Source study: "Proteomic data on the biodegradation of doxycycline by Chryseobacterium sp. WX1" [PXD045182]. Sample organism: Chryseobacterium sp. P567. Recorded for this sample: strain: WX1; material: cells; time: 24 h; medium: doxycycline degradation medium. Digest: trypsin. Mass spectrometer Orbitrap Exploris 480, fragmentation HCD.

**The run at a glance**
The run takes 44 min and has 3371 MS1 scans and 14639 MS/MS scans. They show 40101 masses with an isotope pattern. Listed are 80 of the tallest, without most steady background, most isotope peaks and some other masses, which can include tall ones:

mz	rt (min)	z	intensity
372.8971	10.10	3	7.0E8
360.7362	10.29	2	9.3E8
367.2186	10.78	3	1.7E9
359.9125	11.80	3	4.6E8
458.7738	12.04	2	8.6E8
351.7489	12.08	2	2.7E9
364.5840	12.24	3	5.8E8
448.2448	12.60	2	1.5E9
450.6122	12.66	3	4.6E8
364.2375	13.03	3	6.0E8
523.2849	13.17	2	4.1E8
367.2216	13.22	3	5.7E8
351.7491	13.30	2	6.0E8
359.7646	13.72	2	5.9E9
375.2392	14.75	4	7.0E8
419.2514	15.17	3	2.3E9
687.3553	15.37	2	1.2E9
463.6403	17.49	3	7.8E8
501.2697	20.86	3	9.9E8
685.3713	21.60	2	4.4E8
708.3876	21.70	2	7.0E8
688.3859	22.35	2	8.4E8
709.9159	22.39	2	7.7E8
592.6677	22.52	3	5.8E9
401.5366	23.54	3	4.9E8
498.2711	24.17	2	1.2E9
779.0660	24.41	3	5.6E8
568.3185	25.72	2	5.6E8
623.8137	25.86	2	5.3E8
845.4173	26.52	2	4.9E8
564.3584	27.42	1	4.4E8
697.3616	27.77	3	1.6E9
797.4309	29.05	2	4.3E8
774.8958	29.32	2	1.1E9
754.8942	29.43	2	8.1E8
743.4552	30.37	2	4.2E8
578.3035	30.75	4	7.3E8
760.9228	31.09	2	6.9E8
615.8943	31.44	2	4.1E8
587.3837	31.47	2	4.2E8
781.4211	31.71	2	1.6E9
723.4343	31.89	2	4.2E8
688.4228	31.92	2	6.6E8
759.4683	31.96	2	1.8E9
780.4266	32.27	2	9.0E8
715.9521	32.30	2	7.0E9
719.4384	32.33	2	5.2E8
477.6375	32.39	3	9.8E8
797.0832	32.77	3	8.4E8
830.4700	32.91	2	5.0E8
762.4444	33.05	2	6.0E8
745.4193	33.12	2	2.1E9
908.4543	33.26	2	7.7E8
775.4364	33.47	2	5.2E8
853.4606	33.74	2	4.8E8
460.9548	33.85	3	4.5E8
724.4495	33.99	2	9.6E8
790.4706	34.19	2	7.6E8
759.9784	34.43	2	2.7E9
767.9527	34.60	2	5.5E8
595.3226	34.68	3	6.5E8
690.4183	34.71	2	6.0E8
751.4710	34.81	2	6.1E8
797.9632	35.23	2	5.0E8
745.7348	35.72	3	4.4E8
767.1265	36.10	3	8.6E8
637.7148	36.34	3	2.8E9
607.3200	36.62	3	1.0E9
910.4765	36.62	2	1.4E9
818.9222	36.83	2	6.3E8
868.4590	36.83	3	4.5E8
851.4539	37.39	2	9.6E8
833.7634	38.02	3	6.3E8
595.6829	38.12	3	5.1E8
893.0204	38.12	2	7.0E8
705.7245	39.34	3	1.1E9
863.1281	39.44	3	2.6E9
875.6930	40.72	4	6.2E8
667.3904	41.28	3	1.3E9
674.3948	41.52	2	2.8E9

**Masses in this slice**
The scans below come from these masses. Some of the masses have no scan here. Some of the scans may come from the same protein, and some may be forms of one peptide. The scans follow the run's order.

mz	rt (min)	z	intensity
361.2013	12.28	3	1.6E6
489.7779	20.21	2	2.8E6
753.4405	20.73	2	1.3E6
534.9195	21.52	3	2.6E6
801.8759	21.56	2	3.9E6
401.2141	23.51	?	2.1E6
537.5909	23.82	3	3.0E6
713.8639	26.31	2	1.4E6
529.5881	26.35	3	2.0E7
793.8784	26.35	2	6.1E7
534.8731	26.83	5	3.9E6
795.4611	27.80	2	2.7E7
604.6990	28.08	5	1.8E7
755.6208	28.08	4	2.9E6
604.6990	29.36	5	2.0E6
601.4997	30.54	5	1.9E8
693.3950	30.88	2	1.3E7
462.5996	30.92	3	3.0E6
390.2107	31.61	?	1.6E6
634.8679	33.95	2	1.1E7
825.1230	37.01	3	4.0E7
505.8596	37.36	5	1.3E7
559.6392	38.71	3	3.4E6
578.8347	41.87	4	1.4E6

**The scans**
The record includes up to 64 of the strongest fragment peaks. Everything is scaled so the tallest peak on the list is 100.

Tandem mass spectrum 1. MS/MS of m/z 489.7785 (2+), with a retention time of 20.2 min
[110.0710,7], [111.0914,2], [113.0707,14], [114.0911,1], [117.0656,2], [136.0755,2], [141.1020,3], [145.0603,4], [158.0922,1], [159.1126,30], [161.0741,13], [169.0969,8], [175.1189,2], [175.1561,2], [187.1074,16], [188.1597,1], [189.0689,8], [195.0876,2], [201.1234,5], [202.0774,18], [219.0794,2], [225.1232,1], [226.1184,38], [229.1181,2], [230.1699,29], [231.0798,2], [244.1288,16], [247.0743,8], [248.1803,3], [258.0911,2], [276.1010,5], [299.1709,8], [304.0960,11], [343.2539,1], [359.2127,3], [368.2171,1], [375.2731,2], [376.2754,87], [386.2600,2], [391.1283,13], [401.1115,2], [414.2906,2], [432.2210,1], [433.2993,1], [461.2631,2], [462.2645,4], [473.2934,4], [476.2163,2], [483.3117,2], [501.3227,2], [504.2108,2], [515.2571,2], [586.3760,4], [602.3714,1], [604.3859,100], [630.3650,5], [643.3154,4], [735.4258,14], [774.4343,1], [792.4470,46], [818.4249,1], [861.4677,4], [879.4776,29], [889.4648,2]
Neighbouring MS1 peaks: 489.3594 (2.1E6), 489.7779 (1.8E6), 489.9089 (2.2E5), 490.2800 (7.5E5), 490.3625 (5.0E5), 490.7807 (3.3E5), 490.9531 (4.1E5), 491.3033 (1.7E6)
Annotation:
376.2754	y1
604.3859	y3
735.4258	y4
368.2171	y4(2+)
792.4470	y5
879.4776	y6
187.1074	b2
244.1288	b3
586.3760	y3-H2O
359.2127	y4-H2O(2+)
774.4343	y5-H2O
861.4677	y6-H2O
169.0969	b2-H2O
226.1184	b3-H2O
159.1126	a2
117.0656	internal-SG-CO
145.0603	internal-SG
161.0741	internal-GM-CO
189.0689	internal-GM
201.1234	internal-DL-CO
219.0794	internal-MD-CO
229.1181	internal-DL
247.0743	internal-MD
258.0911	internal-SGM-H2O
276.1010	internal-SGM
304.0960	internal-GMD
391.1283	internal-SGMD
230.1699	cleaved tag
Peptide: VSGMDLK[TMT6plex] [95%]
Source protein: M1 family peptidase (EU348_18070, A0A411DRJ7, Chryseobacterium indologenes)

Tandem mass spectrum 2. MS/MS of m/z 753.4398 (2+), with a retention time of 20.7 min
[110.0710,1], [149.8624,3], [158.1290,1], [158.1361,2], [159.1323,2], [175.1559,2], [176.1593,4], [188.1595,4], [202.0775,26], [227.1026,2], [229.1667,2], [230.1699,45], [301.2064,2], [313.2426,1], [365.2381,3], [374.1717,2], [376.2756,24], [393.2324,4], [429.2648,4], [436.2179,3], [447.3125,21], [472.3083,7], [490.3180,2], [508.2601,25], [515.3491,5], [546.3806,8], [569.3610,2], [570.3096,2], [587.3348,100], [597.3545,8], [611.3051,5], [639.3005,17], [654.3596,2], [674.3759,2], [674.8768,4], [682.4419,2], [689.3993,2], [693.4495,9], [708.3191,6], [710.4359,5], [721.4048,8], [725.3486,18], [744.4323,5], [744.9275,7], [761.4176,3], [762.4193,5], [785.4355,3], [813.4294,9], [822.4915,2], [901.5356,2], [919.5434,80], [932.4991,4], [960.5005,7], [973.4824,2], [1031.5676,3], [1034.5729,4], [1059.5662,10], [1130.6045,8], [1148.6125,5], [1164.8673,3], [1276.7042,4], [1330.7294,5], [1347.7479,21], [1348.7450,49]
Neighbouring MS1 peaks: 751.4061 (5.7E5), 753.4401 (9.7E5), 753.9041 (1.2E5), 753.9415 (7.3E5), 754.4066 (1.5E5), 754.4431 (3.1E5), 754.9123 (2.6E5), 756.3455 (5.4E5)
Annotation:
376.2756	y1
447.3125	y2
546.3806	y3
693.4495	y4
822.4915	y5
919.5434	y6
1034.5729	y7
1148.6125	y8
472.3083	b2
587.3348	b3
813.4294	b5
960.5005	b6
1059.5662	b7
1130.6045	b8
901.5356	y6-H2O
570.3096	b3-NH3
785.4355	a5
932.4991	a6
1031.5676	a7
744.4323	precursor-H2O(2+)
744.9275	precursor-NH3(2+)
227.1026	internal-PE
374.1717	internal-PEF
230.1699	cleaved tag
Peptide: K[TMT6plex]NDPEFVAK[TMT6plex] [75%]; [TMT6plex]-KNDPEFVAK[TMT6plex] [20%]
Source protein: TROVE domain-containing protein (EG352_19395, A0AAD0YVD6, Chryseobacterium indologenes)

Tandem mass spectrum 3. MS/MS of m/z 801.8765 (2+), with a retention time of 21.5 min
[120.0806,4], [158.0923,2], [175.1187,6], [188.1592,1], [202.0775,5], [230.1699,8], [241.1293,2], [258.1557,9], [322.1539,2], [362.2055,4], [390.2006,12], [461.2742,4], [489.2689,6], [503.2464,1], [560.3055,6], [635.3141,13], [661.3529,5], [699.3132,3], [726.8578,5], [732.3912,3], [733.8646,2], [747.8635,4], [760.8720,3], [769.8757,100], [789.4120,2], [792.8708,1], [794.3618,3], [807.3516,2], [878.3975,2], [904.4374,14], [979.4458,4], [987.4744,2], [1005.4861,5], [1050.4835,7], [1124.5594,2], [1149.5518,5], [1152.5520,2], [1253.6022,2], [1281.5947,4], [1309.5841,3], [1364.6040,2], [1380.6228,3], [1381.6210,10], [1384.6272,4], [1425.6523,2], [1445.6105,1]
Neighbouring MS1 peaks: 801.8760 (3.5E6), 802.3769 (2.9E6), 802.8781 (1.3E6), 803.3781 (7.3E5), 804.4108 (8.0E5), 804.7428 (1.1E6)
Annotation:
175.1187	y1
322.1539	y2
699.3132	y5
390.2006	b1
489.2689	b2
560.3055	b3
661.3529	b4
732.3912	b5
789.4120	b6
904.4374	b7
1005.4861	b8
1152.5520	b9
1281.5947	b10
158.0923	y1-NH3
258.1557	y2-CH4SO
635.3141	y5-CH4SO
878.3975	y8-CH4SO
979.4458	y9-CH4SO
1050.4835	y10-CH4SO
1149.5518	y11-CH4SO
987.4744	b8-H2O
362.2055	a1
461.2742	a2
1124.5594	a9
1253.6022	a10
769.8757	precursor-CH4SO(2+)
792.8708	precursor-H2O(2+)
120.0806	immonium F
230.1699	cleaved tag
Peptide: [TMT6plex]-C[Carbamidomethyl]VATAGDTFEM[Oxidation]R [99%]
Source protein: Signal peptidase I (lepB, A0A411DQV7, Chryseobacterium indologenes)

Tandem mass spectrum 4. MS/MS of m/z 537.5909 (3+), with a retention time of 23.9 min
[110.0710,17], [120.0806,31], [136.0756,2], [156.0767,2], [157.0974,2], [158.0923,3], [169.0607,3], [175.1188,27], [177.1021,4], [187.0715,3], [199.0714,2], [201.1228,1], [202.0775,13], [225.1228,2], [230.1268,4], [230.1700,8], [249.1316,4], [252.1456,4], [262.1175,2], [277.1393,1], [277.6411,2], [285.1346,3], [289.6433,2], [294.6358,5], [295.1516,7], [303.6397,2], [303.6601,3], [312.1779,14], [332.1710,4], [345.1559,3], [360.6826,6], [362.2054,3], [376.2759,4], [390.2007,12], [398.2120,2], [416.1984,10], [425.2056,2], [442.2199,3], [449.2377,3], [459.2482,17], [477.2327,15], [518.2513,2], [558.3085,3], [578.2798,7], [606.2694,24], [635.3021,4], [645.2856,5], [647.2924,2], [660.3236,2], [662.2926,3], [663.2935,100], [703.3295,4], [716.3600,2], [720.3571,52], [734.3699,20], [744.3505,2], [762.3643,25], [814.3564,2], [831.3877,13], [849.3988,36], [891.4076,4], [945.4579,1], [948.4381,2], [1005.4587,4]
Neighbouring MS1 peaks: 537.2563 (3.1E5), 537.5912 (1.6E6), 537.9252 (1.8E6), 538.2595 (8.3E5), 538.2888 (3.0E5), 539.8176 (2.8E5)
Annotation:
175.1188	y1
312.1779	y2
459.2482	y3
230.1268	y3(2+)
303.6601	y4(2+)
332.1710	y5(2+)
720.3571	y6
360.6826	y6(2+)
849.3988	y7
425.2056	y7(2+)
390.2007	b1
477.2327	b2
606.2694	b3
663.2935	b4
762.3643	b5
891.4076	b6
948.4381	b7
1005.4587	b8
158.0923	y1-NH3
295.1516	y2-NH3
442.2199	y3-NH3
703.3295	y6-NH3
831.3877	y7-H2O
416.1984	y7-H2O(2+)
645.2856	b4-H2O
744.3505	b5-H2O
362.2054	a1
449.2377	a2
578.2798	a3
635.3021	a4
734.3699	a5
157.0974	internal-GV
169.0607	internal-EG-H2O
187.0715	internal-EG
262.1175	internal-GGF
285.1346	internal-FH
110.0710	immonium H
120.0806	immonium F
230.1700	cleaved tag
Peptide: [TMT6plex]-C[Carbamidomethyl]SEGVEGGFFHR [99%]
Source protein: Cyanophycin synthetase (cphA, A0AAD1DVC7, Chryseobacterium indologenes)

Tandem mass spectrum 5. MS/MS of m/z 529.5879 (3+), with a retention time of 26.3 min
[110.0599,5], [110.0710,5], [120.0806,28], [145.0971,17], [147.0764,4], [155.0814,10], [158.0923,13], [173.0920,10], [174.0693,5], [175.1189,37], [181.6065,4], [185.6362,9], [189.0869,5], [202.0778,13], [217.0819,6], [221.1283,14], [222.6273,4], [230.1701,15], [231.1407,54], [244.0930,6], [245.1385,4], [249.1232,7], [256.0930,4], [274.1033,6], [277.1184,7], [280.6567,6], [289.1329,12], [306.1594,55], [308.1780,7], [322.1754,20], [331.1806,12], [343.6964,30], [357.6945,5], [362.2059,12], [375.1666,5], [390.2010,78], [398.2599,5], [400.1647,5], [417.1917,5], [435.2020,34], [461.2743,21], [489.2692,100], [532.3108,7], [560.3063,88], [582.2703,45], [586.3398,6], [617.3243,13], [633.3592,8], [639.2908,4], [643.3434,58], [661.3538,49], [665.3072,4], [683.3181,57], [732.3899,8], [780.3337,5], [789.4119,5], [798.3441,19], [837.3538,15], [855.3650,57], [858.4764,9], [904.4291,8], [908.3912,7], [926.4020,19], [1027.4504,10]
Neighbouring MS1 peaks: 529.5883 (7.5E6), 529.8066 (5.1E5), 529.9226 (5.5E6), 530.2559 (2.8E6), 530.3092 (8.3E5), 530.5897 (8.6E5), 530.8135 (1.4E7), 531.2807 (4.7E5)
Relative to scan 3, the neutral mass is about 16.00 Da lighter. The peaks in common include scan 3's b1, b2, b3, b4, b5, b6 and y1. Shifted by that mass: that scan's y2 to 306.1594, y5 to 683.3181.
Annotation:
175.1189	y1
306.1594	y2
435.2020	y3
582.2703	y4
683.3181	y5
798.3441	y6
855.3650	y7
926.4020	y8
1027.4504	y9
390.2010	b1
489.2692	b2
560.3063	b3
661.3538	b4
732.3899	b5
789.4119	b6
158.0923	y1-NH3
289.1329	y2-NH3
417.1917	y3-H2O
665.3072	y5-H2O
780.3337	y6-H2O
837.3538	y7-H2O
908.3912	y8-H2O
643.3434	b4-H2O
362.2059	a1
461.2743	a2
532.3108	a3
633.3592	a4
145.0971	internal-AT-CO
155.0814	internal-AT-H2O
173.0920	internal-AT
189.0869	internal-DT-CO
217.0819	internal-DT
221.1283	internal-TF-CO
244.0930	internal-AGD
249.1232	internal-TF
256.0930	internal-GDT-H2O
274.1033	internal-GDT
277.1184	internal-FE
120.0806	immonium F
230.1701	cleaved tag
Peptide: [TMT6plex]-C[Carbamidomethyl]VATAGDTFEMR [99%]
Source protein: Signal peptidase I (lepB, A0A411DQV7, Chryseobacterium indologenes)

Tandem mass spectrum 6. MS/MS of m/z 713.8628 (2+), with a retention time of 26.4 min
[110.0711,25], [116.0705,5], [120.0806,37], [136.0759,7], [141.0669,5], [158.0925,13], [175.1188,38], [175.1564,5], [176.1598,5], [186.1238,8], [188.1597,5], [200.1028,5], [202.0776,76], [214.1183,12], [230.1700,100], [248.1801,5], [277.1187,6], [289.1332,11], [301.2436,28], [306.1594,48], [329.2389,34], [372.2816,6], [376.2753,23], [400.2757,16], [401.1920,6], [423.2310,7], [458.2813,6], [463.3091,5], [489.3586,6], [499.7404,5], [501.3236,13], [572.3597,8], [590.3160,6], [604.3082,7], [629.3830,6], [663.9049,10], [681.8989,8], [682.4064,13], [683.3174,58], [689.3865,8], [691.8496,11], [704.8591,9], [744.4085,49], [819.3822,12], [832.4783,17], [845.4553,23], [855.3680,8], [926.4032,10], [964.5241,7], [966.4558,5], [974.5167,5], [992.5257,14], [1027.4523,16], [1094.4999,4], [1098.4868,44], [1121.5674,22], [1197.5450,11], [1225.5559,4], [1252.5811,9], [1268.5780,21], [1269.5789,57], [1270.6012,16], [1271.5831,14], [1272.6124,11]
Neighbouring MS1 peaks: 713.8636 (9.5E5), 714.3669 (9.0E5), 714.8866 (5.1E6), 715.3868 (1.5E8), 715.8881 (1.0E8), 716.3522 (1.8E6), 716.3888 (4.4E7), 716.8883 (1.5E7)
Relative to scan 5, this peptide measures about 160.03 Da lighter. The peaks in common include that scan's y1, y2, y5, y7, y8 and y9. Moved by the same mass: that scan's b2 to 329.2389 (b1 here), b3 to 400.2757 (b2 here), b4 to 501.3236 (b3 here), b5 to 572.3597 (b4 here), b6 to 629.3830 (b5 here).
Annotation:
175.1188	y1
306.1594	y2
683.3174	y5
855.3680	y7
926.4032	y8
1027.4523	y9
1098.4868	y10
329.2389	b1
400.2757	b2
501.3236	b3
572.3597	b4
629.3830	b5
744.4085	b6
845.4553	b7
992.5257	b8
1121.5674	b9
158.0925	y1-NH3
289.1332	y2-NH3
974.5167	b8-H2O
301.2436	a1
372.2816	a2
964.5241	a8
704.8591	precursor-H2O(2+)
277.1187	internal-FE
120.0806	immonium F
230.1700	cleaved tag
Peptide: [TMT6plex]-VATAGDTFEMR [99%]
Source protein: Signal peptidase I (lepB, A0A411DQV7, Chryseobacterium indologenes)

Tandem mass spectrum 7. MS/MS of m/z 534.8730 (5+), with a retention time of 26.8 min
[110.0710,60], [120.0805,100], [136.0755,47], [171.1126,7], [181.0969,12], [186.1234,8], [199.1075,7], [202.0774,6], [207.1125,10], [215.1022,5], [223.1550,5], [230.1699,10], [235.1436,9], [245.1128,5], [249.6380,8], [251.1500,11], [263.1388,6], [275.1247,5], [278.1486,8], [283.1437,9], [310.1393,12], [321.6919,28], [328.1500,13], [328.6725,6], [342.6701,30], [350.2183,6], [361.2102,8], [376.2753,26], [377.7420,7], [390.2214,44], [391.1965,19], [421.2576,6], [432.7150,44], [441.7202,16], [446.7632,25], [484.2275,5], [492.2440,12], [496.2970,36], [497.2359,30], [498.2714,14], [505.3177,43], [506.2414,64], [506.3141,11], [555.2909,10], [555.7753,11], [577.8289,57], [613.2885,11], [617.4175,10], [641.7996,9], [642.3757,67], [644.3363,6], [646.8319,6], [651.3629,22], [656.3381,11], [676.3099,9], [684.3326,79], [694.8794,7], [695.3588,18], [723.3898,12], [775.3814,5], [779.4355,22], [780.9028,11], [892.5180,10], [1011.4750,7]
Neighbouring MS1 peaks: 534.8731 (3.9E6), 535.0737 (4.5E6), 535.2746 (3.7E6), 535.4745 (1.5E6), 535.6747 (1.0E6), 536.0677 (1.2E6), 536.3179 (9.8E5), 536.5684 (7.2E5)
Annotation:
376.2753	y1
505.3177	y2
642.3757	y3
321.6919	y3(2+)
779.4355	y4
390.2214	y4(2+)
892.5180	y5
446.7632	y5(2+)
496.2970	y6(2+)
577.8289	y7(2+)
651.3629	y8(2+)
694.8794	y9(2+)
723.3898	y10(2+)
780.9028	y11(2+)
361.2102	b1
498.2714	b2
249.6380	b2(2+)
555.2909	b3
278.1486	b3(2+)
684.3326	b4
342.6701	b4(2+)
391.1965	b5(2+)
441.7202	b6(2+)
1011.4750	b7
506.2414	b7(2+)
555.7753	b8(2+)
613.2885	b9(2+)
641.7996	b10(2+)
432.7150	b6-H2O(2+)
497.2359	b7-H2O(2+)
676.3099	b11-H2O(2+)
656.3381	a4
171.1126	internal-PT-CO
181.0969	internal-PT-H2O
199.1075	internal-PT
215.1022	internal-VD
223.1550	internal-LH-CO
235.1436	internal-YV-CO
251.1500	internal-LH
263.1388	internal-YV
275.1247	internal-HH
310.1393	internal-EPT-H2O
328.1500	internal-EPT
350.2183	internal-VLH
110.0710	immonium H
120.0805	immonium F
136.0755	immonium Y
230.1699	cleaved tag
Peptide: [TMT6plex]-MHGEPTEVDGSFYVLHHEK[TMT6plex] [99%]
Source protein: ATP synthase subunit a (atpB, A0A1Z3W0S4, Chryseobacterium indologenes)

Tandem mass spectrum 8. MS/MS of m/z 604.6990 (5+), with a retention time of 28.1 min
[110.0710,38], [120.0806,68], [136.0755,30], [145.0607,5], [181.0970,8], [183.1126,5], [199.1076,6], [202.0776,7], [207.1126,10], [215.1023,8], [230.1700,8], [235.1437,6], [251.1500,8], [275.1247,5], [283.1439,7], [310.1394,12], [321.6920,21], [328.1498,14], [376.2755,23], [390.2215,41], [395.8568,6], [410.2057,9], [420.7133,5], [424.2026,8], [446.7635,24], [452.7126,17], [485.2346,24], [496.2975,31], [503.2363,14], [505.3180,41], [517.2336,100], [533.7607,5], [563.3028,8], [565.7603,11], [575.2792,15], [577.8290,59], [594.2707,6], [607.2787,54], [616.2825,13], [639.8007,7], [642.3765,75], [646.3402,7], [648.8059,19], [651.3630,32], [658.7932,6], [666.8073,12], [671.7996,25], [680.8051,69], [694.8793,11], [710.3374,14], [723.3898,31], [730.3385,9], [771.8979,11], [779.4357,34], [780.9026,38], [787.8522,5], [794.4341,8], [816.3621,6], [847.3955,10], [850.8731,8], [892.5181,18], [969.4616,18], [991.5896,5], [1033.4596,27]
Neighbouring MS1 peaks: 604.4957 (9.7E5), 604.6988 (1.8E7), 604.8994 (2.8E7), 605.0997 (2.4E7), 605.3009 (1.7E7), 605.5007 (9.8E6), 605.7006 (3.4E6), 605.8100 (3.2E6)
Compared with scan 7, the neutral mass is about 349.13 Da heavier. The peaks in common include scan 7's y5, y5(2+), y6(2+), y7(2+), y8(2+), y9(2+), y10(2+) and y11(2+). Moved by the same mass, divided by the ion's charge: that scan's b1 to 710.3374 (b4 here), b2 to 847.3955 (b5 here), b2(2+) to 424.2026 (b5(2+) here), b3(2+) to 452.7126 (b6(2+) here), b4 to 1033.4596 (b7 here).
Annotation:
376.2755	y1
505.3180	y2
642.3765	y3
321.6920	y3(2+)
779.4357	y4
390.2215	y4(2+)
892.5181	y5
446.7635	y5(2+)
991.5896	y6
496.2975	y6(2+)
577.8290	y7(2+)
651.3630	y8(2+)
694.8793	y9(2+)
723.3898	y10(2+)
780.9026	y11(2+)
563.3028	b3
710.3374	b4
847.3955	b5
424.2026	b5(2+)
452.7126	b6(2+)
1033.4596	b7
517.2336	b7(2+)
565.7603	b8(2+)
616.2825	b9(2+)
680.8051	b10(2+)
730.3385	b11(2+)
787.8522	b12(2+)
816.3621	b13(2+)
771.8979	y11-H2O(2+)
646.3402	b4-CH4SO
969.4616	b7-CH4SO
607.2787	b9-H2O(2+)
671.7996	b10-H2O(2+)
850.8731	b14-H2O(2+)
145.0607	internal-GS
181.0970	internal-PT-H2O
199.1076	internal-PT
215.1023	internal-VD
251.1500	internal-LH
275.1247	internal-HH
310.1394	internal-EPT-H2O
328.1498	internal-EPT
410.2057	internal-FYV
110.0710	immonium H
120.0806	immonium F
136.0755	immonium Y
230.1700	cleaved tag
Peptide: [TMT6plex]-EGFM[Oxidation]HGEPTEVDGSFYVLHHEK[TMT6plex] [90%]; [TMT6plex]-EGFM[Oxidation]HGEPTEVDGAYYVLHHEK[TMT6plex] [10%]
Source protein: ATP synthase subunit a (atpB, A0A1Z3W0S4, Chryseobacterium indologenes)

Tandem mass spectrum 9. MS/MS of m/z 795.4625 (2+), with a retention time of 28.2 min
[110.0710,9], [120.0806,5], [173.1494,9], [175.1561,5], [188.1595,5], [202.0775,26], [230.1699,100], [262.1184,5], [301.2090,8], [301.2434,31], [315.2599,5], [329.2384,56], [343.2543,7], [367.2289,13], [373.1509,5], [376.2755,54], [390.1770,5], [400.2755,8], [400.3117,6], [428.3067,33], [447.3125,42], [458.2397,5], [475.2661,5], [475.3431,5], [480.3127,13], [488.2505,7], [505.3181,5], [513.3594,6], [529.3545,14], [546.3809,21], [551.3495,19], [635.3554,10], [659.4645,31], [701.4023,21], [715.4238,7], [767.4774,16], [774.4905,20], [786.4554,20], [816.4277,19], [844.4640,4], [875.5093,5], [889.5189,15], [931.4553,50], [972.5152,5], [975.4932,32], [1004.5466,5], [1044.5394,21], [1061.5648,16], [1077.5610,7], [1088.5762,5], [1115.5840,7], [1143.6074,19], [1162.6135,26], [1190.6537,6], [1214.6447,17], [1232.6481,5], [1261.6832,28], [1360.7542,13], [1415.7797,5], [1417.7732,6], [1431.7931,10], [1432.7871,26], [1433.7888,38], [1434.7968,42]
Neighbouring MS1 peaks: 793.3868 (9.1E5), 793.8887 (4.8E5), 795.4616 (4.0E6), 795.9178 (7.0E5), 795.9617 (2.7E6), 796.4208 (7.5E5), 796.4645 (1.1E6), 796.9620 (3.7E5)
Annotation:
376.2755	y1
447.3125	y2
546.3809	y3
659.4645	y4
774.4905	y5
889.5189	y6
1004.5466	y7
1061.5648	y8
1162.6135	y9
1261.6832	y10
329.2384	b1
428.3067	b2
529.3545	b3
701.4023	b5
816.4277	b6
931.4553	b7
1044.5394	b8
1143.6074	b9
1214.6447	b10
301.2434	a1
400.3117	a2
786.4554	precursor-H2O(2+)
230.1699	cleaved tag
Peptide: [TMT6plex]-VVTGDN[Deamidated]DIVAK[TMT6plex] [99%]
Source protein: Magnesium-transporting ATPase, P-type 1 (mgtA, A0AAD0Z0D1, Chryseobacterium indologenes)

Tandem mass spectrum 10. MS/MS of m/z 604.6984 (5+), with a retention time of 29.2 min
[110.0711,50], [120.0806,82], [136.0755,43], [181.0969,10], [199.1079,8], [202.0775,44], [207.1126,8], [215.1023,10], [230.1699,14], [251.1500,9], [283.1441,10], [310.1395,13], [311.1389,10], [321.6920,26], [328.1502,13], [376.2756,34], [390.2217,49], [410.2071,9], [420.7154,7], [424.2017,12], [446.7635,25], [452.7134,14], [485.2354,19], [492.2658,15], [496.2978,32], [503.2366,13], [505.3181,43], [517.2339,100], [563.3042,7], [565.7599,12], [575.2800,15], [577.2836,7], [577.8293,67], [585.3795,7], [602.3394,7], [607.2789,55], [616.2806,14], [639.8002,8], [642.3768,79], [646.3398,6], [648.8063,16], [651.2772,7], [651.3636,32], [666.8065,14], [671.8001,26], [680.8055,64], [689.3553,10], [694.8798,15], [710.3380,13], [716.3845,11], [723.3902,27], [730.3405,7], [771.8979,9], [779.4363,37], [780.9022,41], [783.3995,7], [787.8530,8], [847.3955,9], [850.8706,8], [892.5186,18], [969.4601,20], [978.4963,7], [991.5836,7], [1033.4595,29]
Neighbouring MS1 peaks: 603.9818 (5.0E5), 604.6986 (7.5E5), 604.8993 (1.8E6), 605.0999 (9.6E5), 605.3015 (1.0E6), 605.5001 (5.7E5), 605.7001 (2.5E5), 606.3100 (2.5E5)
Same precursor as scan 8. Recurring here: scan 8's y5(2+), y6, y6(2+), y7(2+), y8(2+), y9(2+), y10(2+) and y11(2+).
Annotation:
376.2756	y1
505.3181	y2
642.3768	y3
321.6920	y3(2+)
779.4363	y4
390.2217	y4(2+)
892.5186	y5
446.7635	y5(2+)
991.5836	y6
496.2978	y6(2+)
577.8293	y7(2+)
651.3636	y8(2+)
694.8798	y9(2+)
723.3902	y10(2+)
780.9022	y11(2+)
563.3042	b3
710.3380	b4
847.3955	b5
424.2017	b5(2+)
452.7134	b6(2+)
1033.4595	b7
517.2339	b7(2+)
565.7599	b8(2+)
616.2806	b9(2+)
680.8055	b10(2+)
730.3405	b11(2+)
787.8530	b12(2+)
771.8979	y11-H2O(2+)
646.3398	b4-CH4SO
783.3995	b5-CH4SO
969.4601	b7-CH4SO
607.2789	b9-H2O(2+)
671.8001	b10-H2O(2+)
850.8706	b14-H2O(2+)
181.0969	internal-PT-H2O
199.1079	internal-PT
215.1023	internal-VD
251.1500	internal-LH
283.1441	internal-FY-CO
310.1395	internal-EPT-H2O
311.1389	internal-FY
328.1502	internal-EPT
410.2071	internal-FYV
110.0711	immonium H
120.0806	immonium F
136.0755	immonium Y
230.1699	cleaved tag
Peptide: [TMT6plex]-EGFM[Oxidation]HGEPTEVDGSFYVLHHEK[TMT6plex] [70%]; [TMT6plex]-EGFM[Oxidation]HGEPTEVDGAYYVLHHEK[TMT6plex] [30%]
Source protein: ATP synthase subunit a (atpB, A0A1Z3W0S4, Chryseobacterium indologenes), if the peptide is right

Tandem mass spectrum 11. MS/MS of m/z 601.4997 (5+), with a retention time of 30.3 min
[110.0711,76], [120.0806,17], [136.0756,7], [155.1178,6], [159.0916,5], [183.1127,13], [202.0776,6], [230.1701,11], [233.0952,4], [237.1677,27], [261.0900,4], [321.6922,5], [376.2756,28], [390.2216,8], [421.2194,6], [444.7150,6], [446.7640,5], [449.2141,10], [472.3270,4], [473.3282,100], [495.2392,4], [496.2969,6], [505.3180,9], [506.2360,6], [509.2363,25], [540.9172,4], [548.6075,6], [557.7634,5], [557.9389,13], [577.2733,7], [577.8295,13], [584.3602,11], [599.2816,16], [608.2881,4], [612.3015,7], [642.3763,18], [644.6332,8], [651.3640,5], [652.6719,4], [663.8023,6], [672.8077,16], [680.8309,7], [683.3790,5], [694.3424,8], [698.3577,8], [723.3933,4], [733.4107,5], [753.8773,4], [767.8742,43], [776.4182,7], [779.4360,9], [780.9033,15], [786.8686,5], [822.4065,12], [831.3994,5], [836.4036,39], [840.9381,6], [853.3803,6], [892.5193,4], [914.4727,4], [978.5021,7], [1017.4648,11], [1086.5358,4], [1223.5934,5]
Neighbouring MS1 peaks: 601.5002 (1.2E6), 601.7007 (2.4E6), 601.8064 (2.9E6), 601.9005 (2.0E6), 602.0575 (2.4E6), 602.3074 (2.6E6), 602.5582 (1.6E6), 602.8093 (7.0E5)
Annotation:
376.2756	y1
505.3180	y2
642.3763	y3
321.6922	y3(2+)
779.4360	y4
390.2216	y4(2+)
892.5193	y5
446.7640	y5(2+)
496.2969	y6(2+)
577.8295	y7(2+)
723.3933	y10(2+)
780.9033	y11(2+)
694.3424	b4
831.3994	b5
444.7150	b6(2+)
1017.4648	b7
509.2363	b7(2+)
557.7634	b8(2+)
608.2881	b9(2+)
672.8077	b10(2+)
599.2816	b9-H2O(2+)
663.8023	b10-H2O(2+)
110.0711	immonium H
120.0806	immonium F
136.0756	immonium Y
230.1701	cleaved tag
Peptide: [TMT6plex]-EGFMHGEPTEVDGAYYVLHHEK[TMT6plex] [60%]; [TMT6plex]-EGFMHGEPTEVDGSFYVLHHEK[TMT6plex] [25%]

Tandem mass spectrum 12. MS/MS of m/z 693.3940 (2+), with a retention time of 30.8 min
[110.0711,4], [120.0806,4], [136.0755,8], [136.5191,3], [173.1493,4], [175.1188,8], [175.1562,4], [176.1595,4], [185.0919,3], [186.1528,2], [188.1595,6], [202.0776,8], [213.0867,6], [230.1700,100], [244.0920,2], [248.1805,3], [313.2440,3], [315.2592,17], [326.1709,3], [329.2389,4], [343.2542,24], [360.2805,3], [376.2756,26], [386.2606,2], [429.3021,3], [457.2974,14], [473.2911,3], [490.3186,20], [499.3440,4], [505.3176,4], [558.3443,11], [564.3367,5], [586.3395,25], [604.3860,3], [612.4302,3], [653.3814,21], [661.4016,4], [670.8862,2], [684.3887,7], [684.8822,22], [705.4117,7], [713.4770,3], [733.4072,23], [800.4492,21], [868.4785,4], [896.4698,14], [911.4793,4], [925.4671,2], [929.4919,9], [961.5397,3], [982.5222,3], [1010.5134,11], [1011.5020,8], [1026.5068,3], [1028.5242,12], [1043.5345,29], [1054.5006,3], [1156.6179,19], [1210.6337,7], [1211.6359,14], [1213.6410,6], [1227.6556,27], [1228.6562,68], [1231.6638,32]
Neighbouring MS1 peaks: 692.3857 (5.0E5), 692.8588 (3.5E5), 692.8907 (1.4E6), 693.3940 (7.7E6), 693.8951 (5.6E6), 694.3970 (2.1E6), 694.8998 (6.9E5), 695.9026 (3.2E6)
Annotation:
376.2756	y1
490.3186	y2
653.3814	y3
800.4492	y4
929.4919	y5
1043.5345	y6
343.2542	b1
457.2974	b2
586.3395	b3
733.4072	b4
896.4698	b5
1010.5134	b6
473.2911	y2-NH3
911.4793	y5-H2O
1026.5068	y6-NH3
315.2592	a1
429.3021	a2
558.3443	a3
705.4117	a4
868.4785	a5
982.5222	a6
684.3887	precursor-H2O(2+)
684.8822	precursor-NH3(2+)
244.0920	internal-NE
120.0806	immonium F
136.0755	immonium Y
230.1700	cleaved tag
Peptide: [TMT6plex]-LNEFYNK[TMT6plex] [95%]
Source protein: Phosphoglycolate phosphatase (EU348_14680, A0A411DPR7, Chryseobacterium indologenes)

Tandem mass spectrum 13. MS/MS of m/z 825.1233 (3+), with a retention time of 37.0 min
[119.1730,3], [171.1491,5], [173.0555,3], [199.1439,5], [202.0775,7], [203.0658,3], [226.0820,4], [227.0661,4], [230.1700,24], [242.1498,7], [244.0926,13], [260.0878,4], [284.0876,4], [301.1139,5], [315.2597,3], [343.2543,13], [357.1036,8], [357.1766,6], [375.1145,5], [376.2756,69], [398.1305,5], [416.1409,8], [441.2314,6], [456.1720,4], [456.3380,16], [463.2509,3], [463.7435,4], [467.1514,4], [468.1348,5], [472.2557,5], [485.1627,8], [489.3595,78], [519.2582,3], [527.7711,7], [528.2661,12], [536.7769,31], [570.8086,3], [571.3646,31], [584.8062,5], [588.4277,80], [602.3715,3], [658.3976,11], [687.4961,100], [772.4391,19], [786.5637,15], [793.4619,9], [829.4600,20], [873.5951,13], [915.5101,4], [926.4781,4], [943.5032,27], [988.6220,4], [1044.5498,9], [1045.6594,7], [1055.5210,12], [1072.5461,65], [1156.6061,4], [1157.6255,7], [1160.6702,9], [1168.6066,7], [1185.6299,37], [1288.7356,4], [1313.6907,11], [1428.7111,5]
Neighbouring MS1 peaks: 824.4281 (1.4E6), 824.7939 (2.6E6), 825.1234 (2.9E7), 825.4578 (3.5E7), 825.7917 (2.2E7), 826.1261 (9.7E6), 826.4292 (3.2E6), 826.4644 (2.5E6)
Annotation:
376.2756	y1
489.3595	y2
588.4277	y3
687.4961	y4
786.5637	y5
873.5951	y6
988.6220	y7
1160.6702	y9
1288.7356	y10
343.2543	b1
456.3380	b2
571.3646	b3
658.3976	b4
772.4391	b5
829.4600	b6
943.5032	b7
1072.5461	b8
1185.6299	b9
1313.6907	b10
1428.7111	b11
926.4781	b7-NH3
1055.5210	b8-NH3
1168.6066	b9-NH3
315.2597	a1
915.5101	a7
1044.5498	a8
171.1491	internal-VV-CO
173.0555	internal-DG
199.1439	internal-VV
203.0658	internal-DS
226.0820	internal-NE-H2O
242.1498	internal-LQ
244.0926	internal-NE
260.0878	internal-GDS
301.1139	internal-GNE
357.1766	internal-NEL
375.1145	internal-DGDS
416.1409	internal-QDGD
230.1700	cleaved tag
Peptide: [TMT6plex]-ILDSNGNELQDGDSVVVIK[TMT6plex] [99%]
Source protein: a variant or close relative of Alkylphosphonate utilization protein (EG352_20080, A0AAD0YVL2, Chryseobacterium indologenes)

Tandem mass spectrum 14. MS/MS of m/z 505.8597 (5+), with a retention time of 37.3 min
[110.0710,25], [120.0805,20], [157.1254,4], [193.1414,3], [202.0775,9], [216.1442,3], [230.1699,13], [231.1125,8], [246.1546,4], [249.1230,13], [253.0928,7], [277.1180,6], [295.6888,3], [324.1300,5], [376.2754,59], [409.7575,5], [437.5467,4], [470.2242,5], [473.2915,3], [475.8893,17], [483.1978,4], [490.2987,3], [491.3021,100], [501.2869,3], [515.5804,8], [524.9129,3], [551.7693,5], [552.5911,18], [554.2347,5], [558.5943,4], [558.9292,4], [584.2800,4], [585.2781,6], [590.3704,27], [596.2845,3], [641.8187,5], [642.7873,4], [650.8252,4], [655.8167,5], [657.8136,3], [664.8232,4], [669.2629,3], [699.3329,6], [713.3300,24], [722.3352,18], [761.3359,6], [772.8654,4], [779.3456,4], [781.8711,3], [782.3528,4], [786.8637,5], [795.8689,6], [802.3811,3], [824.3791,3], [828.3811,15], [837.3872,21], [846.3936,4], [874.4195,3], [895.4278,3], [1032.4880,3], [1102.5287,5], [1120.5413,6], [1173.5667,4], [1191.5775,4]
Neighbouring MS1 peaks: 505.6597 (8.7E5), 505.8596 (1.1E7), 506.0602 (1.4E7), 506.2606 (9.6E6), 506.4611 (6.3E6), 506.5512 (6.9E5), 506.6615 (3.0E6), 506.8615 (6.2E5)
Annotation:
376.2754	y1
491.3021	y2
246.1546	y2(2+)
590.3704	y3
295.6888	y3(2+)
277.1180	b2
779.3456	b6
1120.5413	b9
1191.5775	b10
664.8232	b11(2+)
722.3352	b12(2+)
795.8689	b13(2+)
846.3936	b14(2+)
473.2915	y2-H2O
761.3359	b6-H2O
874.4195	b7-H2O
1102.5287	b9-H2O
551.7693	b9-H2O(2+)
1173.5667	b10-H2O
655.8167	b11-H2O(2+)
713.3300	b12-H2O(2+)
786.8637	b13-H2O(2+)
837.3872	b14-H2O(2+)
249.1230	a2
253.0928	internal-DH
324.1300	internal-DAH
110.0710	immonium H
120.0805	immonium F
230.1699	cleaved tag
Peptide: EFIDHHLLDAHDFTLMVDK[TMT6plex] [99%]
Source protein: ATP synthase subunit a (atpB, A0A1Z3W0S4, Chryseobacterium indologenes)

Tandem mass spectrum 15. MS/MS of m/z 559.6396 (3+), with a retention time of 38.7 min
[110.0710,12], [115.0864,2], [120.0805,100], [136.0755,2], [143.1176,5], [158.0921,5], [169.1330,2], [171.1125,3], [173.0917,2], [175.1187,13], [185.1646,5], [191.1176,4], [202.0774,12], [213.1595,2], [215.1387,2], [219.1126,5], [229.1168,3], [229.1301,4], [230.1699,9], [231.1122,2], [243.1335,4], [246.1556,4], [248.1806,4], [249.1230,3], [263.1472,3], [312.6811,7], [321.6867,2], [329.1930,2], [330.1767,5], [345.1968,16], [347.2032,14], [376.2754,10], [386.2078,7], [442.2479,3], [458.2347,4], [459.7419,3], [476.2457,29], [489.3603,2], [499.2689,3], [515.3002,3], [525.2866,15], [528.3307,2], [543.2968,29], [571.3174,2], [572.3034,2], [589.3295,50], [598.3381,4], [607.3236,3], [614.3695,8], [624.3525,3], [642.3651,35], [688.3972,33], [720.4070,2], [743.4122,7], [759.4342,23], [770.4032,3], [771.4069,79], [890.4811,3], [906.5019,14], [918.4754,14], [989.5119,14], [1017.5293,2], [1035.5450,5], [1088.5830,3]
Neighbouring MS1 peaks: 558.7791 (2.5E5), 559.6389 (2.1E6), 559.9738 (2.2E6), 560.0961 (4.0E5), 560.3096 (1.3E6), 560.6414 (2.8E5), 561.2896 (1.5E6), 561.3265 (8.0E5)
Annotation:
175.1187	y1
246.1556	y2
347.2032	y3
476.2457	y4
589.3295	y5
688.3972	y6
759.4342	y7
906.5019	y8
1035.5450	y9
345.1968	b1
442.2479	b2
543.2968	b3
642.3651	b4
771.4069	b5
918.4754	b6
989.5119	b7
1088.5830	b8
158.0921	y1-NH3
229.1301	y2-NH3
329.1930	y3-H2O
330.1767	y3-NH3
458.2347	y4-H2O
571.3174	y5-H2O
572.3034	y5-NH3
1017.5293	y9-H2O
525.2866	b3-H2O
624.3525	b4-H2O
515.3002	a3
614.3695	a4
743.4122	a5
890.4811	a6
143.1176	internal-AV-CO
171.1125	internal-AV
173.0917	internal-TA
185.1646	internal-VL-CO
191.1176	internal-FA-CO
213.1595	internal-VL
215.1387	internal-LE-CO
219.1126	internal-FA
229.1168	internal-VE
243.1335	internal-LE
120.0805	immonium F
230.1699	cleaved tag
Peptide: [TMT6plex]-DPTVEFAVLETAR [99%]
Source protein: Cyanophycin synthetase (cphA, A0AAD1DVC7, Chryseobacterium indologenes)

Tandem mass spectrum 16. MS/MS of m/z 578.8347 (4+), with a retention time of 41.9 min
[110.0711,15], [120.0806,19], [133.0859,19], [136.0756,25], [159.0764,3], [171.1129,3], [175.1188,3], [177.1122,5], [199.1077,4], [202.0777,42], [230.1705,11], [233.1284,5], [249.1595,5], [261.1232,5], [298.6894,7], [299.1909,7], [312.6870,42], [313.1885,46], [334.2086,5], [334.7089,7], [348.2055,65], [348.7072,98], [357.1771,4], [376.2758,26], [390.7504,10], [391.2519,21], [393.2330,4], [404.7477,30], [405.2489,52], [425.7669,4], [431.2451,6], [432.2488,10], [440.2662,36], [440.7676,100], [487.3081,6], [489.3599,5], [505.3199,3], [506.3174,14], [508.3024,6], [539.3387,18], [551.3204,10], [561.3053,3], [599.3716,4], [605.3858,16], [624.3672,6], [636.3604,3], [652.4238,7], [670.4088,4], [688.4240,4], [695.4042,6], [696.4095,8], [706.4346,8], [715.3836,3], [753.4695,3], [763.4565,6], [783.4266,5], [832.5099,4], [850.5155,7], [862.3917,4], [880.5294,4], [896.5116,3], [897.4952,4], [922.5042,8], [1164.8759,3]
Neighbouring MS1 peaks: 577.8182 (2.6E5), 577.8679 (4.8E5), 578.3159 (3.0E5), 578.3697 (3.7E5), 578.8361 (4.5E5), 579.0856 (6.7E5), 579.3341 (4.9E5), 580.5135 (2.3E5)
Annotation:
376.2758	y1
539.3387	y2
652.4238	y3
753.4695	y4
850.5155	y5
425.7669	y5(2+)
393.2330	b1
506.3174	b2
605.3858	b3
706.4346	b4
922.5042	b6
832.5099	y5-H2O
688.4240	b4-H2O
136.0756	immonium Y
230.1705	cleaved tag
Peptide: [TMT6plex]-YIVTTDAQLDIPTLYK[TMT6plex] [99%]
Source protein: Signal peptidase I (lepB, A0A411DQV7, Chryseobacterium indologenes)

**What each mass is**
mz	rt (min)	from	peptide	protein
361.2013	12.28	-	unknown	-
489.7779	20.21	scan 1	VSGMDLK[TMT6plex]	M1 family peptidase (A0A411DRJ7)
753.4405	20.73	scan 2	K[TMT6plex]NDPEFVAK[TMT6plex] (site uncertain)	TROVE domain-containing protein (A0AAD0YVD6)
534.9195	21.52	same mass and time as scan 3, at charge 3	[TMT6plex]-C[Carbamidomethyl]VATAGDTFEM[Oxidation]R	lepB
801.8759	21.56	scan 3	[TMT6plex]-C[Carbamidomethyl]VATAGDTFEM[Oxidation]R	lepB
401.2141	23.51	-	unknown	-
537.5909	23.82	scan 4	[TMT6plex]-C[Carbamidomethyl]SEGVEGGFFHR	cphA
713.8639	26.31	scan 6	[TMT6plex]-VATAGDTFEMR	lepB
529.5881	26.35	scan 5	[TMT6plex]-C[Carbamidomethyl]VATAGDTFEMR	lepB
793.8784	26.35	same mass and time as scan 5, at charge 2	[TMT6plex]-C[Carbamidomethyl]VATAGDTFEMR	lepB
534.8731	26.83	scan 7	[TMT6plex]-MHGEPTEVDGSFYVLHHEK[TMT6plex]	atpB
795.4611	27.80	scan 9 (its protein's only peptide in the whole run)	[TMT6plex]-VVTGDN[Deamidated]DIVAK[TMT6plex]	mgtA (rests on one peptide)
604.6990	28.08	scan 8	[TMT6plex]-EGFM[Oxidation]HGEPTEVDGSFYVLHHEK[TMT6plex]	atpB
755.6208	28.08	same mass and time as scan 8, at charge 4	[TMT6plex]-EGFM[Oxidation]HGEPTEVDGSFYVLHHEK[TMT6plex]	atpB
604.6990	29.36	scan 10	[TMT6plex]-EGFM[Oxidation]HGEPTEVDGSFYVLHHEK[TMT6plex] (uncertain)	atpB, if the peptide is right
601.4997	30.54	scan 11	[TMT6plex]-EGFMHGEPTEVDGAYYVLHHEK[TMT6plex] (uncertain)	-
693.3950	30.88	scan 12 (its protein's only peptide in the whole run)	[TMT6plex]-LNEFYNK[TMT6plex]	Phosphoglycolate phosphatase (A0A411DPR7) (rests on one peptide)
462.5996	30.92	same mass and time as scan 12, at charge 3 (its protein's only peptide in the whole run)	[TMT6plex]-LNEFYNK[TMT6plex]	Phosphoglycolate phosphatase (A0A411DPR7) (rests on one peptide)
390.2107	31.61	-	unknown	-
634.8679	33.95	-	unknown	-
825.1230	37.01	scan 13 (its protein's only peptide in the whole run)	[TMT6plex]-ILDSNGNELQDGDSVVVIK[TMT6plex]	a variant or close relative of Alkylphosphonate utilization protein (A0AAD0YVL2) (rests on one peptide)
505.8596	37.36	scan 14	EFIDHHLLDAHDFTLMVDK[TMT6plex]	atpB
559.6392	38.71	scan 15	[TMT6plex]-DPTVEFAVLETAR	cphA
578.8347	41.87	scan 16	[TMT6plex]-YIVTTDAQLDIPTLYK[TMT6plex]	lepB

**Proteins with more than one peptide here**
- Scans 3, 5, 6 and 16: 3 peptides of Signal peptidase I (lepB, A0A411DQV7, Chryseobacterium indologenes). These scans cover residues 260-271 and 294-309 of its 548 residues.
- Scans 4 and 15: 2 peptides of Cyanophycin synthetase (cphA, A0AAD1DVC7, Chryseobacterium indologenes). These scans cover residues 59-70 and 543-555 of its 876 residues.
- Scans 7, 8 and 14: 3 peptides of ATP synthase subunit a (atpB, A0A1Z3W0S4, Chryseobacterium indologenes). These scans cover residues 47-65 and 91-112 of its 365 residues. Scan 10 may belong here too.